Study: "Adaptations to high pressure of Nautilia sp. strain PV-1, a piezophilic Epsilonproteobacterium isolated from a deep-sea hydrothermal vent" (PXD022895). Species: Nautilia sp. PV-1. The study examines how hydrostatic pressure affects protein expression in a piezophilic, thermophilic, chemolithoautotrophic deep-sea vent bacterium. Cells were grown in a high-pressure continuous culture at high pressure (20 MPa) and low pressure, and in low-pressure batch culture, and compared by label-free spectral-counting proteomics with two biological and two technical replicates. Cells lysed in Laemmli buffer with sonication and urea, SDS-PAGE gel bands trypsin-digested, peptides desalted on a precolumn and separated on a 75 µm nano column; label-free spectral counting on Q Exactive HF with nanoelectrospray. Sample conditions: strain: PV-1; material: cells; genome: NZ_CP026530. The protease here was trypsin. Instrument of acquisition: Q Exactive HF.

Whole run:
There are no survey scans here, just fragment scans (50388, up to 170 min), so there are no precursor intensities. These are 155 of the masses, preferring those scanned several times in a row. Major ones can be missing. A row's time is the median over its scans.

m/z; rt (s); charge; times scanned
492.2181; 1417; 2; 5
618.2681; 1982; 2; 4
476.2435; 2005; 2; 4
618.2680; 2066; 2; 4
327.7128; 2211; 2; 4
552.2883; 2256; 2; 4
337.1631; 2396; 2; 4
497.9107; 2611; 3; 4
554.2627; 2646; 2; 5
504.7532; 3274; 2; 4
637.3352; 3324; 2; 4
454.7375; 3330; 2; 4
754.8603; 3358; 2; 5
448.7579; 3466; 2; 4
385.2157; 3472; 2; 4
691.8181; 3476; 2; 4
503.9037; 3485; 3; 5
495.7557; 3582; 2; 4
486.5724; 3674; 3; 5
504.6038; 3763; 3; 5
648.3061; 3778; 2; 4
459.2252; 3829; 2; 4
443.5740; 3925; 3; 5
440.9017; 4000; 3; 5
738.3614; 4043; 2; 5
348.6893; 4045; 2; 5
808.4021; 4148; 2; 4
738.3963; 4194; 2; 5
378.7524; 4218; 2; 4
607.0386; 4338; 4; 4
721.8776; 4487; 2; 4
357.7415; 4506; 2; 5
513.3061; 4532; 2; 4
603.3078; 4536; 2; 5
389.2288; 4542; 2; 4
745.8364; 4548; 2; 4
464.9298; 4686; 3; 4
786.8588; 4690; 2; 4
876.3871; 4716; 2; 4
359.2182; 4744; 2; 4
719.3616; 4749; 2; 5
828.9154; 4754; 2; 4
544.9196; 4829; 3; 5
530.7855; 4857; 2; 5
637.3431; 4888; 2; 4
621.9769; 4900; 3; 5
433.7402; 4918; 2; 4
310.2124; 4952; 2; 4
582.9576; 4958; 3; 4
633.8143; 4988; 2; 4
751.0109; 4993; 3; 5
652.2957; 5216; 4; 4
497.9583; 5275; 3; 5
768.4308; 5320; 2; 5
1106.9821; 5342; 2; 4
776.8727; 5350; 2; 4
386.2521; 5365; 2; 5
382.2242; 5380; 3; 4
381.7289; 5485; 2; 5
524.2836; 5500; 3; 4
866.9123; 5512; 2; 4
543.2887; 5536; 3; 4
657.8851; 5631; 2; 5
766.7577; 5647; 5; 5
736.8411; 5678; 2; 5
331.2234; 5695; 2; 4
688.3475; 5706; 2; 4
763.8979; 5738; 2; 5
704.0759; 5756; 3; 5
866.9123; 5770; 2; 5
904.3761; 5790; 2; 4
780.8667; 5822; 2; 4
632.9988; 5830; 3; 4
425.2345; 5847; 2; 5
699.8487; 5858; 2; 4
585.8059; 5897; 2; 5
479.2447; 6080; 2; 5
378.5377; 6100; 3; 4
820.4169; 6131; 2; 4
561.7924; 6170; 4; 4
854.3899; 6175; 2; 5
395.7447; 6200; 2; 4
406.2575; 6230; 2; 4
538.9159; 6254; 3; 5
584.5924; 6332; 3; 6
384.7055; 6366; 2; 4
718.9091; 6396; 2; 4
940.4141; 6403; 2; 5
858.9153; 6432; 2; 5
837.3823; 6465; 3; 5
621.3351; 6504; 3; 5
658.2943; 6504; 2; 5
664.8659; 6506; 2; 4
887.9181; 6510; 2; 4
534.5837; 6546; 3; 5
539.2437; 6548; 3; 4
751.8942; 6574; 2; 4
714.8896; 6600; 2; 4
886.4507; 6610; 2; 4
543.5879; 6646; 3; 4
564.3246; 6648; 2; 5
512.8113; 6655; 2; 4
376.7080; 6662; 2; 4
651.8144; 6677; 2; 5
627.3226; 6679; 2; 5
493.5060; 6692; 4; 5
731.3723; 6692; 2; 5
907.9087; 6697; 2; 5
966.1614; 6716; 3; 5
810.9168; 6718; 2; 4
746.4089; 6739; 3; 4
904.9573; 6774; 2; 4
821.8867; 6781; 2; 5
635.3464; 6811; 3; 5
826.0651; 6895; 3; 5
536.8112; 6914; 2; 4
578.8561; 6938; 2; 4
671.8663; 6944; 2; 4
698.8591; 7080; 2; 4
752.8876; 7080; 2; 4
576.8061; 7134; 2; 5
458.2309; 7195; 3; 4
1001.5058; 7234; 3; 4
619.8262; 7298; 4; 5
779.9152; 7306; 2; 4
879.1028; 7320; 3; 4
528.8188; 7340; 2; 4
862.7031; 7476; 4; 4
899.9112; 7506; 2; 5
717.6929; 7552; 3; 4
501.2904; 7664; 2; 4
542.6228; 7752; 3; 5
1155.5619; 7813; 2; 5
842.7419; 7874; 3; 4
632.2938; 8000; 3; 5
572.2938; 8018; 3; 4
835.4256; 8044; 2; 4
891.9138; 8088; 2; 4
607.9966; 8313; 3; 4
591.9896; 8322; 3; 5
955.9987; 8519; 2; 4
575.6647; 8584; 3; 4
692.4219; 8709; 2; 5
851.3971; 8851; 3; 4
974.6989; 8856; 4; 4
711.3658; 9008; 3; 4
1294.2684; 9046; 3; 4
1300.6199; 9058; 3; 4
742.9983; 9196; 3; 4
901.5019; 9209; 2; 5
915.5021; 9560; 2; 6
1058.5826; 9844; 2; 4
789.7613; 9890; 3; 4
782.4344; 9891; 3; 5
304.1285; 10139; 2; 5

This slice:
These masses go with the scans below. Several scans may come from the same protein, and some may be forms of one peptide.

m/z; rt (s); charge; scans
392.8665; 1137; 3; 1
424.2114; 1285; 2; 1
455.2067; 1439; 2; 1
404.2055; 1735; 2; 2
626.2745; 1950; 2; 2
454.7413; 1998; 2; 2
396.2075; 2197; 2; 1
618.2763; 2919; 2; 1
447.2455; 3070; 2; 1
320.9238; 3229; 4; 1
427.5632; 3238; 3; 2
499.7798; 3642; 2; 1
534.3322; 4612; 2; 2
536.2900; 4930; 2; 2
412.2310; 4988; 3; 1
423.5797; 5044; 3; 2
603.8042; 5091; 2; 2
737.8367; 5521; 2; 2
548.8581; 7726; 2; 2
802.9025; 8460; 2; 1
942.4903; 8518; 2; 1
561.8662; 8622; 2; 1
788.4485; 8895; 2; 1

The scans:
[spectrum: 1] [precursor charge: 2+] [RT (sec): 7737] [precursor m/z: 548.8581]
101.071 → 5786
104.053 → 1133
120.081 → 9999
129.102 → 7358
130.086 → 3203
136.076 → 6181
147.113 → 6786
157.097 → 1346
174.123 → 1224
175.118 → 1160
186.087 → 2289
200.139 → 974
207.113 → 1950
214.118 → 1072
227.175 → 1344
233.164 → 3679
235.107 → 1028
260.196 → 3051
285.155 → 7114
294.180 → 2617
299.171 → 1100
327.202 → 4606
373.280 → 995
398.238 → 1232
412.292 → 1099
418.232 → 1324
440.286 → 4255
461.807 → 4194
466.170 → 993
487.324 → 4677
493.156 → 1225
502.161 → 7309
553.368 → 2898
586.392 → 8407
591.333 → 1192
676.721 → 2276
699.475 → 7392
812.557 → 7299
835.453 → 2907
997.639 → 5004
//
Interpretation: VGQILVNIIK (confident)
From: 4-hydroxy-tetrahydrodipicolinate reductase (dapB, B9L6C6, Nautilia profundicola)
Assigned peaks:
mz,ion
101.071,Q immonium
129.102,a2
130.086,y1-17
147.113,y1
157.097,b2
186.087,int. GQ
214.118,int. VN
227.175,int. IL
260.196,y2
285.155,b3
299.171,int. GQI
327.202,int. LVN
373.280,y3
398.238,b4
440.286,int. ILVN
487.324,y4
586.392,y5
699.475,y6
812.557,y7
997.639,y9

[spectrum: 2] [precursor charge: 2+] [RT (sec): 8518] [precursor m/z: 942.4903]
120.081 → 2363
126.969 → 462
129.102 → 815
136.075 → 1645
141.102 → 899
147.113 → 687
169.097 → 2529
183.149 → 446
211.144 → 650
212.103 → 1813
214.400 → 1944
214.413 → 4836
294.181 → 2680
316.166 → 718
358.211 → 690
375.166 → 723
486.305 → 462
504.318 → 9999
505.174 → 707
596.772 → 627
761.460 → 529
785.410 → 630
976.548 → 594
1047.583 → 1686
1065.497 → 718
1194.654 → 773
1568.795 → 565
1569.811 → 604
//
Interpretation: APFPNYFASQSAVPLFK (confident)
From: Penicillin-binding protein (NAMH_1703, B9L6U5, Nautilia profundicola)
Assigned peaks:
mz,ion
120.081,F immonium
129.102,y1-18
136.075,Y immonium
141.102,a2
147.113,y1
169.097,b2
183.149,int. PL-28
211.144,int. PL
212.103,int. PN
294.181,y2
316.166,b3
358.211,int. PLF
375.166,int. PNY
486.305,y4-18
504.318,y4
761.460,y7
976.548,y9
1047.583,y10
1194.654,y11
1568.795,y14
1569.811,y14+i

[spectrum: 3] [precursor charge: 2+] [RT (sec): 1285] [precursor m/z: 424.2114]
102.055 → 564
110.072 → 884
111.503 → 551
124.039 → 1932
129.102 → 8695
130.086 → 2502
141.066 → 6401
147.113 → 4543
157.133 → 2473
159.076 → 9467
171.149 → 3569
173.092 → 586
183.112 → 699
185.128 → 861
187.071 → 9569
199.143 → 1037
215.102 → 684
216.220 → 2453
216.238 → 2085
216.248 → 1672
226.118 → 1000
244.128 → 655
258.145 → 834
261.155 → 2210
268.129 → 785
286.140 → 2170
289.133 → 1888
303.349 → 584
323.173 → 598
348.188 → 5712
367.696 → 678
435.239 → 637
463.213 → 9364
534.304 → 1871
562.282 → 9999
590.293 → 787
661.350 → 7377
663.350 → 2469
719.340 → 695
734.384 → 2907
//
Interpretation: GEVVDSNK (confident)
From: Peptidyl-prolyl cis-trans isomerase (NAMH_0330, B9L7Z5, Nautilia profundicola)
Assigned peaks:
mz,ion
102.055,E immonium
129.102,y1-18
130.086,y1-17
147.113,y1
159.076,a2
171.149,int. VV-28
187.071,b2
199.143,int. VV
215.102,int. VD
244.128,y2-17
258.145,a3
261.155,y2
268.129,b3-18
286.140,b3
348.188,y3
463.213,y4
562.282,y5
661.350,y6

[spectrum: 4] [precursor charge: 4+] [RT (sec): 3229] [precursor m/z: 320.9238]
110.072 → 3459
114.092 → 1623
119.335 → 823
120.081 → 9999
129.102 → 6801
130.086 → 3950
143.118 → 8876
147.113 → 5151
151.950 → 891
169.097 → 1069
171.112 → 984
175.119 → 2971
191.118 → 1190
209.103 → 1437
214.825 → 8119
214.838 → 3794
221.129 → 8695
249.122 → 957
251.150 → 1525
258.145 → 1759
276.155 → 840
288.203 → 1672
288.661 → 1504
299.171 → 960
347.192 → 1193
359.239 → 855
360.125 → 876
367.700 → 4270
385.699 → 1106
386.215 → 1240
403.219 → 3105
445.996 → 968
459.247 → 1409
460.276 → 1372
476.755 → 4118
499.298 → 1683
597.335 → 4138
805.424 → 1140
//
Interpretation: GGLTFAHHLAEK (confident)
From: Xanthine guanine phosphoribosyl transferase (NAMH_0531, B9L8J2, Nautilia profundicola)
Assigned peaks:
mz,ion
110.072,H immonium
120.081,F immonium
129.102,y1-18
130.086,y1-17
143.118,int. GL-28
147.113,y1
171.112,int. GL
209.103,int. AH
221.129,int. TF-28
249.122,int. TF
251.150,int. HL
258.145,y2-18
276.155,y2
299.171,y5^2
347.192,y3
367.700,y6^2
403.219,y7^2
459.247,int. AHHL
460.276,y4
476.755,y8^2
597.335,y5
805.424,y7

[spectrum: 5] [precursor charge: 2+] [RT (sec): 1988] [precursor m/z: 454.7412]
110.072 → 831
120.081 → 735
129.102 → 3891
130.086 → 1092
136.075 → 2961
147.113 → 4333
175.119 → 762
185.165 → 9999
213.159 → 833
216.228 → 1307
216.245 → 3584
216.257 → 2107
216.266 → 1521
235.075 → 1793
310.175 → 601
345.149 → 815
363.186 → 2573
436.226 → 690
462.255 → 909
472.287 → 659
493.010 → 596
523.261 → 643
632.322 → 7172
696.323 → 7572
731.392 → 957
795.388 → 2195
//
Interpretation: LVSM[Oxidation]VSEK (confident)
From: 4-hydroxy-tetrahydrodipicolinate reductase (dapB, B9L6C6, Nautilia profundicola)
Assigned peaks:
mz,ion
129.102,y1-18
130.086,y1-17
147.113,y1
185.165,a2
213.159,b2
235.075,int. SM[Oxidation]
363.186,y3
462.255,y4
632.322,y6-64
696.323,y6
731.392,y7-64
795.388,y7

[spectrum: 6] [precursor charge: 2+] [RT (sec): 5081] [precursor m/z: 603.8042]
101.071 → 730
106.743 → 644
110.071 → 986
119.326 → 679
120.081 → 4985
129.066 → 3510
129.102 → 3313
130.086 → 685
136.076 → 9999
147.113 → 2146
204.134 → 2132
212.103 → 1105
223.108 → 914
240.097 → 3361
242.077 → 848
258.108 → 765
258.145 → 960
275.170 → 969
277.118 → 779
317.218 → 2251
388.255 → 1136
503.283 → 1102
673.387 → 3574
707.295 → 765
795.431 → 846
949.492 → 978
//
Interpretation: EQFEGIDLQK (confident)
From: Peptidyl-prolyl cis-trans isomerase (NAMH_0330, B9L7Z5, Nautilia profundicola)
Assigned peaks:
mz,ion
101.071,Q immonium
120.081,F immonium
129.102,y1-18
130.086,y1-17
147.113,y1
240.097,b2-18
258.108,b2
258.145,y2-17
275.170,y2
277.118,int. FE
388.255,y3
503.283,y4
673.387,y6
949.492,y8

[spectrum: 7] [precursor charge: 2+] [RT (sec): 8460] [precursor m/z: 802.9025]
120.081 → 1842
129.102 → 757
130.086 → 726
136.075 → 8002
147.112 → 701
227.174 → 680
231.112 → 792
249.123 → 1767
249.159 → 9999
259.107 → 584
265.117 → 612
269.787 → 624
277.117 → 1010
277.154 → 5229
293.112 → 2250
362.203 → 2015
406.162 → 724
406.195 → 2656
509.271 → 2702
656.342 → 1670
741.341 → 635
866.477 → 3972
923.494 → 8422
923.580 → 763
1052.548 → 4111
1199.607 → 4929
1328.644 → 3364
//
Interpretation: IYEFEGPLFFGSAK (confident)
From: Sulfate permease family protein (NAMH_1131, B9LA68, Nautilia profundicola)
Assigned peaks:
mz,ion
120.081,F immonium
129.102,y1-18
130.086,y1-17
136.075,Y immonium
147.112,y1
249.123,int. EF-28
249.159,a2
259.107,int. EF-18
265.117,int. YE-28
277.117,int. EF
277.154,b2
293.112,int. YE
362.203,y4
406.162,int. EFE
406.195,b3
509.271,y5
656.342,y6
866.477,y8
923.494,y9
1052.548,y10
1199.607,y11
1328.644,y12

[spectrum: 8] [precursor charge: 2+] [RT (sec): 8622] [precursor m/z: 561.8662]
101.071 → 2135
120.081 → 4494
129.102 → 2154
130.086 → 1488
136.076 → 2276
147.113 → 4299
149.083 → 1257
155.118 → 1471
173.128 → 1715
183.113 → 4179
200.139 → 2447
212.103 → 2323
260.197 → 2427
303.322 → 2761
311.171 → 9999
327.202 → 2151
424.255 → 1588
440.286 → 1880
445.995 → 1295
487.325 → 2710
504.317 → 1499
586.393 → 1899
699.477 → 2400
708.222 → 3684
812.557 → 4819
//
Relative to scan 1, this peptide measures about 26.02 Da heavier. Recurring here: scan 1's y1, y2, y4, y5, y6 and y7. Shifted by that mass: that scan's b2 to 183.113, b3 to 311.171, b4 to 424.255.
Interpretation: [Delta:H(2)C(2)]-VGQILVNIIK (fairly confident)
From: 4-hydroxy-tetrahydrodipicolinate reductase (dapB, B9L6C6, Nautilia profundicola)
Assigned peaks:
mz,ion
101.071,Q immonium
129.102,y1-18
130.086,y1-17
147.113,y1
155.118,a2
183.113,b2
260.197,y2
311.171,b3
327.202,int. LVN
424.255,b4
440.286,int. ILVN
487.325,y4
586.393,y5
699.477,y6
812.557,y7

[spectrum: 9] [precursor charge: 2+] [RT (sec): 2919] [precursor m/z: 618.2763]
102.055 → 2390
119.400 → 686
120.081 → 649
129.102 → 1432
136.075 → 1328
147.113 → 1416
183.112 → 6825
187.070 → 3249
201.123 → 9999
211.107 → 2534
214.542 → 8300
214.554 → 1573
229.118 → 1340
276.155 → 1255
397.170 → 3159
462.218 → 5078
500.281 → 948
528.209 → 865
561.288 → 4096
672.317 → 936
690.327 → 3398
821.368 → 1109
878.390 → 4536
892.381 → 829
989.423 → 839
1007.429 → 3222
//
Interpretation: EVEGMEVGEEK (confident)
From: Peptidyl-prolyl cis-trans isomerase (NAMH_0330, B9L7Z5, Nautilia profundicola)
Assigned peaks:
mz,ion
102.055,a1
129.102,y1-18
147.113,y1
187.070,int. EG
201.123,a2
211.107,b2-18
229.118,b2
276.155,y2
397.170,b4-18
462.218,y4
528.209,b5-18
561.288,y5
672.317,y6-18
690.327,y6
821.368,y7
878.390,y8
989.423,y9-18
1007.429,y9

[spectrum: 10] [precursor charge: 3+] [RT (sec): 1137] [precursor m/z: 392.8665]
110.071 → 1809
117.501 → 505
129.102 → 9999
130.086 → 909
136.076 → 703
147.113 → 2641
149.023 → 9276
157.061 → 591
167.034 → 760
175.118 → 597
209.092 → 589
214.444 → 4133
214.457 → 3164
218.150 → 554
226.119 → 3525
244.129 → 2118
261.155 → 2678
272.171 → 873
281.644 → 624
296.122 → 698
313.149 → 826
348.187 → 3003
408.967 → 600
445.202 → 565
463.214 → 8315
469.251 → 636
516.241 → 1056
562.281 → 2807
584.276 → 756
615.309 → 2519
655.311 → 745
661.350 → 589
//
Against scan 3, the neutral mass is about 329.17 Da heavier. Shared peaks include that scan's y1, y2, y3, y4, y5 and y6. Moved by the same mass: that scan's b2 to 516.241 (b5 here), b3 to 615.309 (b6 here).
Interpretation: NSKGEVVDSNK (confident)
From: Peptidyl-prolyl cis-trans isomerase (NAMH_0330, B9L7Z5, Nautilia profundicola)
Assigned peaks:
mz,ion
129.102,y1-18
130.086,y1-17
147.113,y1
244.129,y2-17
261.155,y2
281.644,y5^2
313.149,b3-17
348.187,y3
445.202,y4-18
463.214,y4
516.241,b5
562.281,y5
615.309,b6
661.350,y6

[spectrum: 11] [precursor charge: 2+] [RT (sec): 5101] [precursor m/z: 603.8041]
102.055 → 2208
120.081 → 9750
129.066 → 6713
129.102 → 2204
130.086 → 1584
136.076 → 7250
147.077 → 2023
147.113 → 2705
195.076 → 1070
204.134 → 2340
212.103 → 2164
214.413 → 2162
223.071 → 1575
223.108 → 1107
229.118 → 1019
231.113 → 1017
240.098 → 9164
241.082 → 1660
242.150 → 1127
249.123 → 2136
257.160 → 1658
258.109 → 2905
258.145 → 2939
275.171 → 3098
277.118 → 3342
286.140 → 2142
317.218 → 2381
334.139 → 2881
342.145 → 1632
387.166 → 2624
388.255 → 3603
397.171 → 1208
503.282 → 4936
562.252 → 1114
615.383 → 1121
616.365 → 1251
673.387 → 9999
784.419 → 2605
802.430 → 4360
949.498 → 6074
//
The same precursor as scan 6 and at about the same time. The peaks in common include scan 6's b2, y1, y2, y3, y4, y6 and y8.
Interpretation: EQFEGIDLQK (confident)
From: Peptidyl-prolyl cis-trans isomerase (NAMH_0330, B9L7Z5, Nautilia profundicola)
Assigned peaks:
mz,ion
102.055,a1
120.081,F immonium
129.102,y1-18
130.086,y1-17
147.113,y1
229.118,int. ID
240.098,b2-18
241.082,b2-17
242.150,int. LQ
249.123,int. FE-28
257.160,y2-18
258.109,b2
258.145,y2-17
275.171,y2
277.118,int. FE
286.140,int. GID
334.139,int. FEG
387.166,b3-18
388.255,y3
503.282,y4
616.365,y5
673.387,y6
784.419,y7-18
802.430,y7
949.498,y8

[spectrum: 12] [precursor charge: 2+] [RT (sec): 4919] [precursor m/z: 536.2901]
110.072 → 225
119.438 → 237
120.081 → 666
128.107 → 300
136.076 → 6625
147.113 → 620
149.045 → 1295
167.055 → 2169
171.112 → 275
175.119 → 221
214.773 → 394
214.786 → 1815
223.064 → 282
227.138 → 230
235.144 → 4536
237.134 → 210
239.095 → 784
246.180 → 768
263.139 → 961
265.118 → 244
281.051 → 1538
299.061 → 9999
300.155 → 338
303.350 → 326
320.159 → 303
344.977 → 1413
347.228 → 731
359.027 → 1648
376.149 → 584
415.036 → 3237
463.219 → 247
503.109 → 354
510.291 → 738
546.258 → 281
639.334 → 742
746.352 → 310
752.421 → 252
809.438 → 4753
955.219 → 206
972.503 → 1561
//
Interpretation: VYGIEYTVK (confident)
From: Peptidyl-prolyl cis-trans isomerase (NAMH_0330, B9L7Z5, Nautilia profundicola)
Assigned peaks:
mz,ion
136.076,Y immonium
147.113,y1
171.112,int. GI
235.144,a2
246.180,y2
263.139,b2
265.118,int. YT
300.155,int. GIE
320.159,b3
347.228,y3
463.219,int. YGIE
510.291,y4
639.334,y5
752.421,y6
809.438,y7
972.503,y8

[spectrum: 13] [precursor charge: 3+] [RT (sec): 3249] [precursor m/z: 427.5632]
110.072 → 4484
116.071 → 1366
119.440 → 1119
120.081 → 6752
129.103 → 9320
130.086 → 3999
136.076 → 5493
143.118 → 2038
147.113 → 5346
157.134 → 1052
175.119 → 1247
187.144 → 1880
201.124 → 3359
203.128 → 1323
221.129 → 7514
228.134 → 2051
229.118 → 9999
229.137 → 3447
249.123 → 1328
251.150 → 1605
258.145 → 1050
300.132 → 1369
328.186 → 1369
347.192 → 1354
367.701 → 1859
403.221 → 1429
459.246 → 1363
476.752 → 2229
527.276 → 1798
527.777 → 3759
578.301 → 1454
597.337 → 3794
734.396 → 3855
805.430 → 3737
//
Same neutral mass as scan 4, at another charge and at about the same time. Shared peaks include that scan's y1, y3, y5, y6^2, y7, y7^2 and y8^2.
Interpretation: GGLTFAHHLAEK (confident)
From: Xanthine guanine phosphoribosyl transferase (NAMH_0531, B9L8J2, Nautilia profundicola)
Assigned peaks:
mz,ion
110.072,H immonium
120.081,F immonium
129.103,y1-18
130.086,y1-17
147.113,y1
221.129,int. TF-28
228.134,b3
249.123,int. TF
251.150,int. HL
258.145,y2-18
347.192,y3
367.701,y6^2
403.221,y7^2
459.246,int. AHHL
476.752,y8^2
527.276,y9^2
597.337,y5
734.396,y6
805.430,y7

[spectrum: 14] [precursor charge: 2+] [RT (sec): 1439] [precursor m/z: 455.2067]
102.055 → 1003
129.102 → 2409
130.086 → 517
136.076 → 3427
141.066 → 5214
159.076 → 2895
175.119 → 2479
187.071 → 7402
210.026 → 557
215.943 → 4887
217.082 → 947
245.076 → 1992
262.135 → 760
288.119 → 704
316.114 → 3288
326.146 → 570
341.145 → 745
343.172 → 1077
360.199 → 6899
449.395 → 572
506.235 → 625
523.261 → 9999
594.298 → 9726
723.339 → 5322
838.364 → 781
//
Interpretation: ADEAYGQR (confident)
From: Peptidyl-prolyl cis-trans isomerase (NAMH_0330, B9L7Z5, Nautilia profundicola)
Assigned peaks:
mz,ion
102.055,E immonium
136.076,Y immonium
159.076,a2
175.119,y1
187.071,b2
217.082,int. DE-28
245.076,int. DE
262.135,y4^2
288.119,a3
316.114,b3
343.172,y3-17
360.199,y3
506.235,y4-17
523.261,y4
594.298,y5
723.339,y6
838.364,y7

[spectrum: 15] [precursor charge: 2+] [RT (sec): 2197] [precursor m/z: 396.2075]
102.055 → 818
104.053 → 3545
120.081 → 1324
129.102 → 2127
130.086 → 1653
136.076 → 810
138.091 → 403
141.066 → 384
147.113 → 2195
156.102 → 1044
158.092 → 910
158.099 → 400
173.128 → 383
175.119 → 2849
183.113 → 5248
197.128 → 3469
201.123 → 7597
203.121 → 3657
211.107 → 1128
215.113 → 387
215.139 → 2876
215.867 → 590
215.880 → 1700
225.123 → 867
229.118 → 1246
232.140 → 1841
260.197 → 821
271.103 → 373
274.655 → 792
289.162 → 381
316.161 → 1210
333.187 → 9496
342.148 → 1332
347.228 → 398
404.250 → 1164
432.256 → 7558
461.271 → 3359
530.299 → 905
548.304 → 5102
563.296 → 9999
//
Interpretation: EVMVTGR (fairly confident)
From: 4-hydroxy-tetrahydrodipicolinate reductase (dapB, B9L6C6, Nautilia profundicola)
Assigned peaks:
mz,ion
102.055,a1
104.053,M immonium
158.092,y1-17
175.119,y1
201.123,a2
211.107,b2-18
215.113,y2-17
229.118,b2
232.140,y2
316.161,y3-17
333.187,y3
342.148,b3-18
432.256,y4
563.296,y5

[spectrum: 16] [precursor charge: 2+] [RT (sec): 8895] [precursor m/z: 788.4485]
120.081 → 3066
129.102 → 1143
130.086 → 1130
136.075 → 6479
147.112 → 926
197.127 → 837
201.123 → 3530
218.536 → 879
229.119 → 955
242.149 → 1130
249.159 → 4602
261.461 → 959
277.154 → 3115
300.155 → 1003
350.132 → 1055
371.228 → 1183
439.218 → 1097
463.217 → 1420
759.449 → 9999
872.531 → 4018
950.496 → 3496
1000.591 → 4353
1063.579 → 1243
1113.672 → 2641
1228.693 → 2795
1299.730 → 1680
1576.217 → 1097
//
Interpretation: LYADIQLPIFAGVR (fairly confident)
From: DUF2914 domain-containing protein (NAMH_0690, B9L8Z3, Nautilia profundicola)
Assigned peaks:
mz,ion
120.081,F immonium
136.075,Y immonium
201.123,int. DI-28
229.119,int. DI
242.149,int. IQ
249.159,a2
277.154,b2
300.155,int. ADI
350.132,int. YAD
463.217,b4
759.449,y7
872.531,y8
1000.591,y9
1113.672,y10
1228.693,y11
1299.730,y12

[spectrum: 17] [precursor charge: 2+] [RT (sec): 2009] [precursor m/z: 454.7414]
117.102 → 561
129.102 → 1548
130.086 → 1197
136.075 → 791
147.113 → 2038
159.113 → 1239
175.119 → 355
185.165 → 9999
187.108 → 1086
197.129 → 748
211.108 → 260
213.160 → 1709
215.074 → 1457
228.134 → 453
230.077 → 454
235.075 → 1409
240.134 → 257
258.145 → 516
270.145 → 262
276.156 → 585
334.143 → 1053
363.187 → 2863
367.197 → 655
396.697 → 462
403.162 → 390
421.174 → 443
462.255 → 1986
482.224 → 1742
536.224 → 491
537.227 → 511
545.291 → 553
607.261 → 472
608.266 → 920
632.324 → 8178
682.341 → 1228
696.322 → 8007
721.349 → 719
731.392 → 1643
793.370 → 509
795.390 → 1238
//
Same precursor as scan 5 and at about the same time. Shared peaks include that scan's b2, y1, y3, y4, y6 and y7.
Interpretation: LVSM[Oxidation]VSEK (confident)
From: 4-hydroxy-tetrahydrodipicolinate reductase (dapB, B9L6C6, Nautilia profundicola)
Assigned peaks:
mz,ion
129.102,y1-18
130.086,y1-17
147.113,y1
159.113,int. VS-28
185.165,a2
187.108,int. VS
213.160,b2
235.075,int. SM[Oxidation]
258.145,y2-18
276.156,y2
334.143,int. VSM[Oxidation]
363.187,y3
421.174,int. SM[Oxidation]VS
462.255,y4
545.291,y5-64
632.324,y6-64
696.322,y6
731.392,y7-64
795.390,y7

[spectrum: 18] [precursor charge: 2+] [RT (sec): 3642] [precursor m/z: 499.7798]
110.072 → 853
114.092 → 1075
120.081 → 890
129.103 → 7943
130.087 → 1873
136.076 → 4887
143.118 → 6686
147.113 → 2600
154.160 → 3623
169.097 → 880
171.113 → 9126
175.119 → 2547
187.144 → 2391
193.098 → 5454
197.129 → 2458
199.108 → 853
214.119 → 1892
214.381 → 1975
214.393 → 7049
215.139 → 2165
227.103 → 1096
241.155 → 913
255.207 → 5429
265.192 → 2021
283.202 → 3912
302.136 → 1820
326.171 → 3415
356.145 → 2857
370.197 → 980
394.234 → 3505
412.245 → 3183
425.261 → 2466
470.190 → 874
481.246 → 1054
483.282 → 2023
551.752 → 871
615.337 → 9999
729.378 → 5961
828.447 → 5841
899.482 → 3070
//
Interpretation: VAVNPEELK (confident)
From: Sulfate permease family protein (NAMH_1131, B9LA68, Nautilia profundicola)
Assigned peaks:
mz,ion
129.103,y1-18
130.087,y1-17
143.118,a2
147.113,y1
171.113,b2
356.145,int. PEE
470.190,int. NPEE
615.337,y5
729.378,y6
828.447,y7
899.482,y8

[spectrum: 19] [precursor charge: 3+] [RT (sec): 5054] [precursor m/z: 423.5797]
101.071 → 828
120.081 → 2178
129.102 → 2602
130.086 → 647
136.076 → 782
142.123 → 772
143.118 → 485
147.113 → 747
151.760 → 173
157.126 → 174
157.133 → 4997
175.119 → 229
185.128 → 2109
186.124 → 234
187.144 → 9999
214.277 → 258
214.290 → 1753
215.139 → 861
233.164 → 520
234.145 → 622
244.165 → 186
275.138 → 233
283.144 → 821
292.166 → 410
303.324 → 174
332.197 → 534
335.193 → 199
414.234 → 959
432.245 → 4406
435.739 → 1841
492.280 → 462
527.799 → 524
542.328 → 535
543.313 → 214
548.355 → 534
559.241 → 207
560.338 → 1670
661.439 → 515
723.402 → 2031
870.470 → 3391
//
Interpretation: TIAIFYKPTSK (confident)
From: Xanthine guanine phosphoribosyl transferase (NAMH_0531, B9L8J2, Nautilia profundicola)
Assigned peaks:
mz,ion
120.081,F immonium
129.102,y1-18
130.086,y1-17
136.076,Y immonium
147.113,y1
157.133,int. IA-28
185.128,int. IA
187.144,a2
215.139,b2
234.145,y2
292.166,int. YK
332.197,int. AIF
335.193,y3
414.234,y4-18
432.245,y4
435.739,y7^2
492.280,y8^2
527.799,y9^2
542.328,y5-18
543.313,y5-17
560.338,y5
723.402,y6
870.470,y7

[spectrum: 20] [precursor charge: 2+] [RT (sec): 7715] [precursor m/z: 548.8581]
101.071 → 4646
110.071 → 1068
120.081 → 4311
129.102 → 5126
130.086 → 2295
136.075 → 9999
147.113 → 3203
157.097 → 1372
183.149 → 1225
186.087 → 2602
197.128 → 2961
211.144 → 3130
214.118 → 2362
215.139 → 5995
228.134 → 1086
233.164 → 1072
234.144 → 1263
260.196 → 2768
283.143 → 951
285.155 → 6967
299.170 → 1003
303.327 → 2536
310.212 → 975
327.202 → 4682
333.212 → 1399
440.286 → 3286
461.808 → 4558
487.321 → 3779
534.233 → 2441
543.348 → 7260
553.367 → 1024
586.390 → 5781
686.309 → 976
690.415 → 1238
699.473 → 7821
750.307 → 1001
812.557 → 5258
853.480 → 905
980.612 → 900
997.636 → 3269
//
The same precursor as scan 1 and at about the same time. Recurring here: scan 1's b3, y1, y2, y4, y5, y6, y7 and y9.
Interpretation: VGQILVNIIK (confident)
From: 4-hydroxy-tetrahydrodipicolinate reductase (dapB, B9L6C6, Nautilia profundicola)
Assigned peaks:
mz,ion
101.071,Q immonium
129.102,a2
130.086,y1-17
147.113,y1
157.097,b2
260.196,y2
285.155,b3
299.170,int. GQI
327.202,int. LVN
440.286,int. ILVN
487.321,y4
586.390,y5
699.473,y6
812.557,y7
980.612,y9-17
997.636,y9

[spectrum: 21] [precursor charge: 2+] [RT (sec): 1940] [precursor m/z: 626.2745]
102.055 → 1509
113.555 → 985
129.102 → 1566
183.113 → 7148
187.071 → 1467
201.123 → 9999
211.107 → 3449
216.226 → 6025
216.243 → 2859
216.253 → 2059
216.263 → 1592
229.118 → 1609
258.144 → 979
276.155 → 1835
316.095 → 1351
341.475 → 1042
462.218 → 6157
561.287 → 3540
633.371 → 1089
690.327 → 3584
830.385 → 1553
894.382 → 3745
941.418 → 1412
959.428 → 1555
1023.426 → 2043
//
Against scan 9, the neutral mass is about 16.00 Da heavier. Shared peaks include scan 9's b2, y2, y4, y5 and y6. Shifted by that mass: scan 9's y8 to 894.382, y9 to 1023.426.
Interpretation: EVEGM[Oxidation]EVGEEK (confident)
From: Peptidyl-prolyl cis-trans isomerase (NAMH_0330, B9L7Z5, Nautilia profundicola)
Assigned peaks:
mz,ion
102.055,a1
129.102,y1-18
187.071,int. EG
201.123,a2
211.107,b2-18
229.118,b2
258.144,y2-18
276.155,y2
462.218,y4
561.287,y5
690.327,y6
830.385,y8-64
894.382,y8
959.428,y9-64
1023.426,y9

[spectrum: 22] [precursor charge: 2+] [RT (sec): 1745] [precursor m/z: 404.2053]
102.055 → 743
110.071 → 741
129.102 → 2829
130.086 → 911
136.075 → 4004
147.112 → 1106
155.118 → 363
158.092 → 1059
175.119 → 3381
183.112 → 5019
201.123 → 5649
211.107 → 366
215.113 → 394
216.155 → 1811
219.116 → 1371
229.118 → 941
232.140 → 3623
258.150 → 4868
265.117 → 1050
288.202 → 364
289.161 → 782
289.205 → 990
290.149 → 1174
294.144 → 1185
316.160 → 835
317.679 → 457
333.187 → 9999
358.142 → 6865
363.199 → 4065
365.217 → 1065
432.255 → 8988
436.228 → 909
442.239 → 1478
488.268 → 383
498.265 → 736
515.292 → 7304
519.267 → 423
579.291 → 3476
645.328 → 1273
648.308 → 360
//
Against scan 15, this peptide measures about 16.00 Da heavier. The peaks in common include scan 15's b2, y1, y2, y3 and y4. Shifted by that mass: that scan's y5 to 579.291.
Interpretation: EVM[Oxidation]VTGR (fairly confident)
From: 4-hydroxy-tetrahydrodipicolinate reductase (dapB, B9L6C6, Nautilia profundicola)
Assigned peaks:
mz,ion
102.055,a1
158.092,y1-17
175.119,y1
201.123,a2
211.107,b2-18
215.113,y2-17
229.118,b2
232.140,y2
258.150,y5-64^2
290.149,y5^2
316.160,y3-17
333.187,y3
358.142,b3-18
432.255,y4
515.292,y5-64
579.291,y5

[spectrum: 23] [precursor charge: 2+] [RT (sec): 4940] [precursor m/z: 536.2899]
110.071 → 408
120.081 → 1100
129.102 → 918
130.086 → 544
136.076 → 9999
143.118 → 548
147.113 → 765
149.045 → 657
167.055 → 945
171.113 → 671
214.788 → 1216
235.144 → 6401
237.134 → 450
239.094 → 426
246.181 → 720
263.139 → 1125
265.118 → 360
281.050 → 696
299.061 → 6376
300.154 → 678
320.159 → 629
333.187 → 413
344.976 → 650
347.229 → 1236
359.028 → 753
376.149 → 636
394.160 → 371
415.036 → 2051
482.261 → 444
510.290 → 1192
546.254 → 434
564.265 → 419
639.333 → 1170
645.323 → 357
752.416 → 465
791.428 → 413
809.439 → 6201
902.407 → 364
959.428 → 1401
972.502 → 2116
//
The same precursor as scan 12 and at about the same time. The peaks in common include that scan's y1, y2, y3, y4, y5, y6, y7 and y8.
Interpretation: VYGIEYTVK (confident)
From: Peptidyl-prolyl cis-trans isomerase (NAMH_0330, B9L7Z5, Nautilia profundicola)
Assigned peaks:
mz,ion
129.102,y1-18
130.086,y1-17
136.076,Y immonium
143.118,int. GI-28
147.113,y1
171.113,int. GI
235.144,a2
246.181,y2
263.139,b2
265.118,int. YT
300.154,int. GIE
320.159,b3
347.229,y3
376.149,int. EYT-18
394.160,int. EYT
510.290,y4
639.333,y5
752.416,y6
791.428,y7-18
809.439,y7
972.502,y8

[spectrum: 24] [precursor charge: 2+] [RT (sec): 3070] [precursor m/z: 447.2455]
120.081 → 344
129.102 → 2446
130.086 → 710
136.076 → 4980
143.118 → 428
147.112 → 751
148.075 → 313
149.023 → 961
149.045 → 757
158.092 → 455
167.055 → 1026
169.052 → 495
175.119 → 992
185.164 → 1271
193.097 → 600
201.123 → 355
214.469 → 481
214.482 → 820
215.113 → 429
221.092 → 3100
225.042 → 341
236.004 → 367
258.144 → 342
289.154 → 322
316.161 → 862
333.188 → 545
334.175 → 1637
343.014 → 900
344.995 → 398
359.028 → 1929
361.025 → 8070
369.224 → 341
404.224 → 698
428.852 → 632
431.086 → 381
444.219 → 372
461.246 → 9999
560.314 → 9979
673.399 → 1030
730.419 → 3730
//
Interpretation: YGIVGATGR (confident)
From: 4-hydroxy-tetrahydrodipicolinate reductase (dapB, B9L6C6, Nautilia profundicola)
Assigned peaks:
mz,ion
136.076,Y immonium
158.092,y1-17
175.119,y1
193.097,a2
215.113,y2-17
221.092,b2
333.188,y3
334.175,b3
404.224,y4
444.219,y5-17
461.246,y5
560.314,y6
673.399,y7
730.419,y8

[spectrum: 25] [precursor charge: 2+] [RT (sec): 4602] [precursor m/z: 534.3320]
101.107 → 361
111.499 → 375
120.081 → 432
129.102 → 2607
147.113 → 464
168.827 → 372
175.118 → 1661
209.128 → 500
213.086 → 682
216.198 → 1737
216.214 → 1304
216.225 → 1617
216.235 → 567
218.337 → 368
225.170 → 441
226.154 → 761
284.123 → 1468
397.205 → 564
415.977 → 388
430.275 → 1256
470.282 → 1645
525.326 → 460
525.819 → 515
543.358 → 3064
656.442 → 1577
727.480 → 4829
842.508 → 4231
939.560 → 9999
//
Interpretation: KPDAILAIAR (confident)
From: Xanthine guanine phosphoribosyl transferase (NAMH_0531, B9L8J2, Nautilia profundicola)
Assigned peaks:
mz,ion
101.107,a1
175.118,y1
209.128,b2-17
213.086,int. PD
226.154,b2
284.123,int. PDA
397.205,int. PDAI
430.275,y4
470.282,y9^2
525.326,precursor-18^2
525.819,precursor-17^2
543.358,y5
656.442,y6
727.480,y7
842.508,y8
939.560,y9

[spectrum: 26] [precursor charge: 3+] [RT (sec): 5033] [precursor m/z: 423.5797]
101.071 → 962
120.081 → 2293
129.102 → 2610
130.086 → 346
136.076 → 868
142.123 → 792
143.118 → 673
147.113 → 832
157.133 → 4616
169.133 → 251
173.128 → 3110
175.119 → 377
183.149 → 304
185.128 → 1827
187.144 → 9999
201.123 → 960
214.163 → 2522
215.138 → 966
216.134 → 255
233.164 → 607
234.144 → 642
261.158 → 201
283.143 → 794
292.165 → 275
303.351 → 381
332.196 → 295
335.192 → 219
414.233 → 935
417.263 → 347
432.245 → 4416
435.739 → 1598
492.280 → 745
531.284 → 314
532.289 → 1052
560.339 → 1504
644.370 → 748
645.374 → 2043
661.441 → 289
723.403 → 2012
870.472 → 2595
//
Same precursor as scan 19 and at about the same time. Recurring here: scan 19's y2, y3, y4, y5, y6, y7, y7^2 and y8^2.
Interpretation: TIAIFYKPTSK (confident)
From: Xanthine guanine phosphoribosyl transferase (NAMH_0531, B9L8J2, Nautilia profundicola)
Assigned peaks:
mz,ion
120.081,F immonium
129.102,y1-18
130.086,y1-17
136.076,Y immonium
147.113,y1
157.133,int. IA-28
185.128,int. IA
187.144,a2
215.138,b2
216.134,y2-18
233.164,int. IF-28
234.144,y2
261.158,int. IF
292.165,int. YK
332.196,int. AIF
335.192,y3
414.233,y4-18
432.245,y4
435.739,y7^2
492.280,y8^2
560.339,y5
723.403,y6
870.472,y7

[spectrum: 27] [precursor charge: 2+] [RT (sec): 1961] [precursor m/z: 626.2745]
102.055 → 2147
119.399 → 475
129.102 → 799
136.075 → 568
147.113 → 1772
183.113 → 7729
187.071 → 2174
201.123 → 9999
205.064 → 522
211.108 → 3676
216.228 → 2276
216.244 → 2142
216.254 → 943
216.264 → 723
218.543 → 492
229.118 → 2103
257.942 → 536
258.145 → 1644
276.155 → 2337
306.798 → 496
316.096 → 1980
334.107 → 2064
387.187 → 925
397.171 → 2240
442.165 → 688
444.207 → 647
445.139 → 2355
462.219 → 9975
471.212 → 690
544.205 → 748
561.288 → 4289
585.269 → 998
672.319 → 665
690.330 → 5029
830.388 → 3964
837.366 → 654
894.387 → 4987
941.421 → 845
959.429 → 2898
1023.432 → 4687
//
The same precursor as scan 21 and at about the same time. The peaks in common include scan 21's b2, y2, y4, y5, y6, y8 and y9.
Interpretation: EVEGM[Oxidation]EVGEEK (confident)
From: Peptidyl-prolyl cis-trans isomerase (NAMH_0330, B9L7Z5, Nautilia profundicola)
Assigned peaks:
mz,ion
102.055,a1
129.102,y1-18
147.113,y1
187.071,int. EG
201.123,a2
205.064,int. GM[Oxidation]
211.108,b2-18
229.118,b2
258.145,y2-18
276.155,y2
316.096,int. EGM[Oxidation]-18
334.107,int. EGM[Oxidation]
387.187,y3-18
397.171,b4-18
444.207,y4-18
462.219,y4
544.205,b5-18
561.288,y5
672.319,y6-18
690.330,y6
830.388,y8-64
837.366,y7
894.387,y8
959.429,y9-64
1023.432,y9

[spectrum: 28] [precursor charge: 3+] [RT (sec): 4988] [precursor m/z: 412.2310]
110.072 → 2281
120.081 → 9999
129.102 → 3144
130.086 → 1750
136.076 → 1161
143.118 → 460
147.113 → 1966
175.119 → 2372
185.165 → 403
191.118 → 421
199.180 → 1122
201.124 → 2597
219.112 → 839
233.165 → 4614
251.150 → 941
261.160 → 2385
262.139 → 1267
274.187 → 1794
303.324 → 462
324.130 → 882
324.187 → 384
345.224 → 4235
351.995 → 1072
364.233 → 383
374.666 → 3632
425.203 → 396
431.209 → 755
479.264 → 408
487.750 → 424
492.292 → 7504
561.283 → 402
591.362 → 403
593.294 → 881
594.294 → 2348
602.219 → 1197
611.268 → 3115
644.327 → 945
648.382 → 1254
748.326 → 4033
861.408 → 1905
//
Interpretation: TKDEIGVFAVR (confident)
From: 4-hydroxy-tetrahydrodipicolinate reductase (dapB, B9L6C6, Nautilia profundicola)
Assigned peaks:
mz,ion
120.081,F immonium
175.119,y1
274.187,y2
345.224,y3
492.292,y4
591.362,y5
644.327,b6
648.382,y6

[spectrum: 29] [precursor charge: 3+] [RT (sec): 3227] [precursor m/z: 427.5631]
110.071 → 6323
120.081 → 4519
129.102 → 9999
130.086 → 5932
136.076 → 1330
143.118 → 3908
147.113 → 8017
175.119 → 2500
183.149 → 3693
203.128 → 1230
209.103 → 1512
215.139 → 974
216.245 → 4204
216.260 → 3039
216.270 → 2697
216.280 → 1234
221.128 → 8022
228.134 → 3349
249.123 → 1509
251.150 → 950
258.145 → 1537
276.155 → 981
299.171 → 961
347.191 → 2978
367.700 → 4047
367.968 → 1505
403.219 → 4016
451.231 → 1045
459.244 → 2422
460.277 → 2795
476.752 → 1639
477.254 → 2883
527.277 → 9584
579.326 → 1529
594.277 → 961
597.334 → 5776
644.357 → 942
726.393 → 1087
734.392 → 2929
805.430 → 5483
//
The same precursor as scan 13 and at about the same time. Recurring here: scan 13's y3, y5, y6, y6^2, y7, y7^2, y8^2 and y9^2.
Interpretation: GGLTFAHHLAEK (confident)
From: Xanthine guanine phosphoribosyl transferase (NAMH_0531, B9L8J2, Nautilia profundicola)
Assigned peaks:
mz,ion
110.071,H immonium
120.081,F immonium
129.102,y1-18
130.086,y1-17
147.113,y1
209.103,int. AH
215.139,int. LT
221.128,int. TF-28
228.134,b3
249.123,int. TF
251.150,int. HL
258.145,y2-18
276.155,y2
299.171,y5^2
347.191,y3
367.700,y6^2
403.219,y7^2
451.231,int. HLAE
459.244,int. AHHL
460.277,y4
476.752,y8^2
527.277,y9^2
579.326,y5-18
597.334,y5
734.392,y6
805.430,y7

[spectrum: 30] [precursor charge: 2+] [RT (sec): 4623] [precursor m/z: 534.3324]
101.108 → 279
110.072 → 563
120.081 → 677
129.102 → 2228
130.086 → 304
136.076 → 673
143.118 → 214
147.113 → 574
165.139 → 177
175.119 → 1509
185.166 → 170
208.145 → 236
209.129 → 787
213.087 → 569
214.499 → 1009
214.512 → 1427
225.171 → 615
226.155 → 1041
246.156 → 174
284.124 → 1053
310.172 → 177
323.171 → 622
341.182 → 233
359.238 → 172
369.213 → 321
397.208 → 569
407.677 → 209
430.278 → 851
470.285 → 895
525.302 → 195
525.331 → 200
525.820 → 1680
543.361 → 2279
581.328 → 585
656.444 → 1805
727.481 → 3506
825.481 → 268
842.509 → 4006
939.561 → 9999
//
The same precursor as scan 25 and at about the same time. The peaks in common include that scan's y1, y4, y5, y6, y7, y8, y9 and y9^2.
Interpretation: KPDAILAIAR (confident)
From: Xanthine guanine phosphoribosyl transferase (NAMH_0531, B9L8J2, Nautilia profundicola)
Assigned peaks:
mz,ion
101.108,a1
175.119,y1
208.145,b2-18
209.129,b2-17
213.087,int. PD
226.155,b2
246.156,y2
284.124,int. PDA
323.171,b3-18
341.182,b3
359.238,y3
397.208,int. PDAI
430.278,y4
470.285,y9^2
525.302,b5
525.331,precursor-18^2
525.820,precursor-17^2
543.361,y5
581.328,int. PDAILA
656.444,y6
727.481,y7
825.481,y8-17
842.509,y8
939.561,y9

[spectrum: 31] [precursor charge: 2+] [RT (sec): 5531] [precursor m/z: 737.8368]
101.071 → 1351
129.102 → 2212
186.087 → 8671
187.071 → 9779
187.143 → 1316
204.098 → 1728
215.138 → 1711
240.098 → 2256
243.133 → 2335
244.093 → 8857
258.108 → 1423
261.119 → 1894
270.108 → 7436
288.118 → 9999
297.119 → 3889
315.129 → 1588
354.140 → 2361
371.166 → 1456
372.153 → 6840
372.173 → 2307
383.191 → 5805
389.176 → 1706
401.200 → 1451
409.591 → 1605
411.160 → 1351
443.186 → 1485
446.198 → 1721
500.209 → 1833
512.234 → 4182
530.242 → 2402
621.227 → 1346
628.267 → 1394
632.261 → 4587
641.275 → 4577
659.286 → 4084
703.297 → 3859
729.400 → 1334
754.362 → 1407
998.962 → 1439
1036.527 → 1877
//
Interpretation: DATLEELAGGEQGQG (confident)
From: Peptidyl-prolyl cis-trans isomerase (NAMH_0330, B9L7Z5, Nautilia profundicola)
Assigned peaks:
mz,ion
101.071,Q immonium
186.087,y2-18
187.071,b2
187.143,int. TL-28
204.098,y2
215.138,int. TL
240.098,int. EQ-18
243.133,int. LE
244.093,y3-17
258.108,int. EQ
261.119,y3
270.108,b3-18
288.118,b3
297.119,int. GEQ-18
315.129,int. GEQ
371.166,y4-18
372.153,y4-17
372.173,int. LEE
383.191,b4-18
389.176,y4
401.200,b4
443.186,int. EQGQ
500.209,y5-18
512.234,b5-18
530.242,b5
632.261,y7
641.275,b6-18
659.286,b6
703.297,y8
754.362,b7-18

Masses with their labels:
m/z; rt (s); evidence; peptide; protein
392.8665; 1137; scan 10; NSKGEVVDSNK; Peptidyl-prolyl cis-trans isomerase (B9L7Z5)
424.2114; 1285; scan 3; GEVVDSNK; Peptidyl-prolyl cis-trans isomerase (B9L7Z5)
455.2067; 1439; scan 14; ADEAYGQR; Peptidyl-prolyl cis-trans isomerase (B9L7Z5)
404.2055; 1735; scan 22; EVM[Oxidation]VTGR; dapB
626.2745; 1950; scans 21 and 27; EVEGM[Oxidation]EVGEEK; Peptidyl-prolyl cis-trans isomerase (B9L7Z5)
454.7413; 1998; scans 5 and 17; LVSM[Oxidation]VSEK; dapB
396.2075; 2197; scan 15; EVMVTGR; dapB
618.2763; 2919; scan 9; EVEGMEVGEEK; Peptidyl-prolyl cis-trans isomerase (B9L7Z5)
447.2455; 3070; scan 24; YGIVGATGR; dapB
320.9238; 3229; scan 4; GGLTFAHHLAEK; Xanthine guanine phosphoribosyl transferase (B9L8J2)
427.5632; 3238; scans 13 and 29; GGLTFAHHLAEK; Xanthine guanine phosphoribosyl transferase (B9L8J2)
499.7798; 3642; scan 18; VAVNPEELK; Sulfate permease family protein (B9LA68)
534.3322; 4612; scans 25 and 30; KPDAILAIAR; Xanthine guanine phosphoribosyl transferase (B9L8J2)
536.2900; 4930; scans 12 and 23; VYGIEYTVK; Peptidyl-prolyl cis-trans isomerase (B9L7Z5)
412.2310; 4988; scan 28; TKDEIGVFAVR; dapB
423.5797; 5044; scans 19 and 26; TIAIFYKPTSK; Xanthine guanine phosphoribosyl transferase (B9L8J2)
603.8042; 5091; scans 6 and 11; EQFEGIDLQK; Peptidyl-prolyl cis-trans isomerase (B9L7Z5)
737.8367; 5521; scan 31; DATLEELAGGEQGQG; Peptidyl-prolyl cis-trans isomerase (B9L7Z5)
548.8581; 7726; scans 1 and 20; VGQILVNIIK; dapB
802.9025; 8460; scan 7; IYEFEGPLFFGSAK; Sulfate permease family protein (B9LA68)
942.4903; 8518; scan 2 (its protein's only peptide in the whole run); APFPNYFASQSAVPLFK; Penicillin-binding protein (B9L6U5) (rests on one peptide)
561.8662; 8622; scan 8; [Delta:H(2)C(2)]-VGQILVNIIK; dapB
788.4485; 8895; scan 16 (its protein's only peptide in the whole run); LYADIQLPIFAGVR; DUF2914 domain-containing protein (B9L8Z3) (rests on one peptide)

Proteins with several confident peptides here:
- Scans 1, 5, 8, 15, 17, 20, 22, 24 and 28: 5 peptides of 4-hydroxy-tetrahydrodipicolinate reductase (dapB, B9L6C6, Nautilia profundicola). These scans cover residues 3-21, 123-130, 171-177 and 185-195 of its 253 residues.
- Scans 3, 6, 9, 10, 11, 12, 14, 21, 23, 27 and 31: 7 peptides of Peptidyl-prolyl cis-trans isomerase (NAMH_0330, B9L7Z5, Nautilia profundicola). These scans cover residues 4-23, 44-54, 60-67, 78-87 and 137-151 of its 161 residues.
- Scans 4, 13, 19, 25, 26, 29 and 30: 3 peptides of Xanthine guanine phosphoribosyl transferase (NAMH_0531, B9L8J2, Nautilia profundicola). These scans cover residues 20-41 and 109-119 of its 140 residues.
- Scans 7 and 18: 2 peptides of Sulfate permease family protein (NAMH_1131, B9LA68, Nautilia profundicola). These scans cover residues 398-411 and 489-497 of its 499 residues.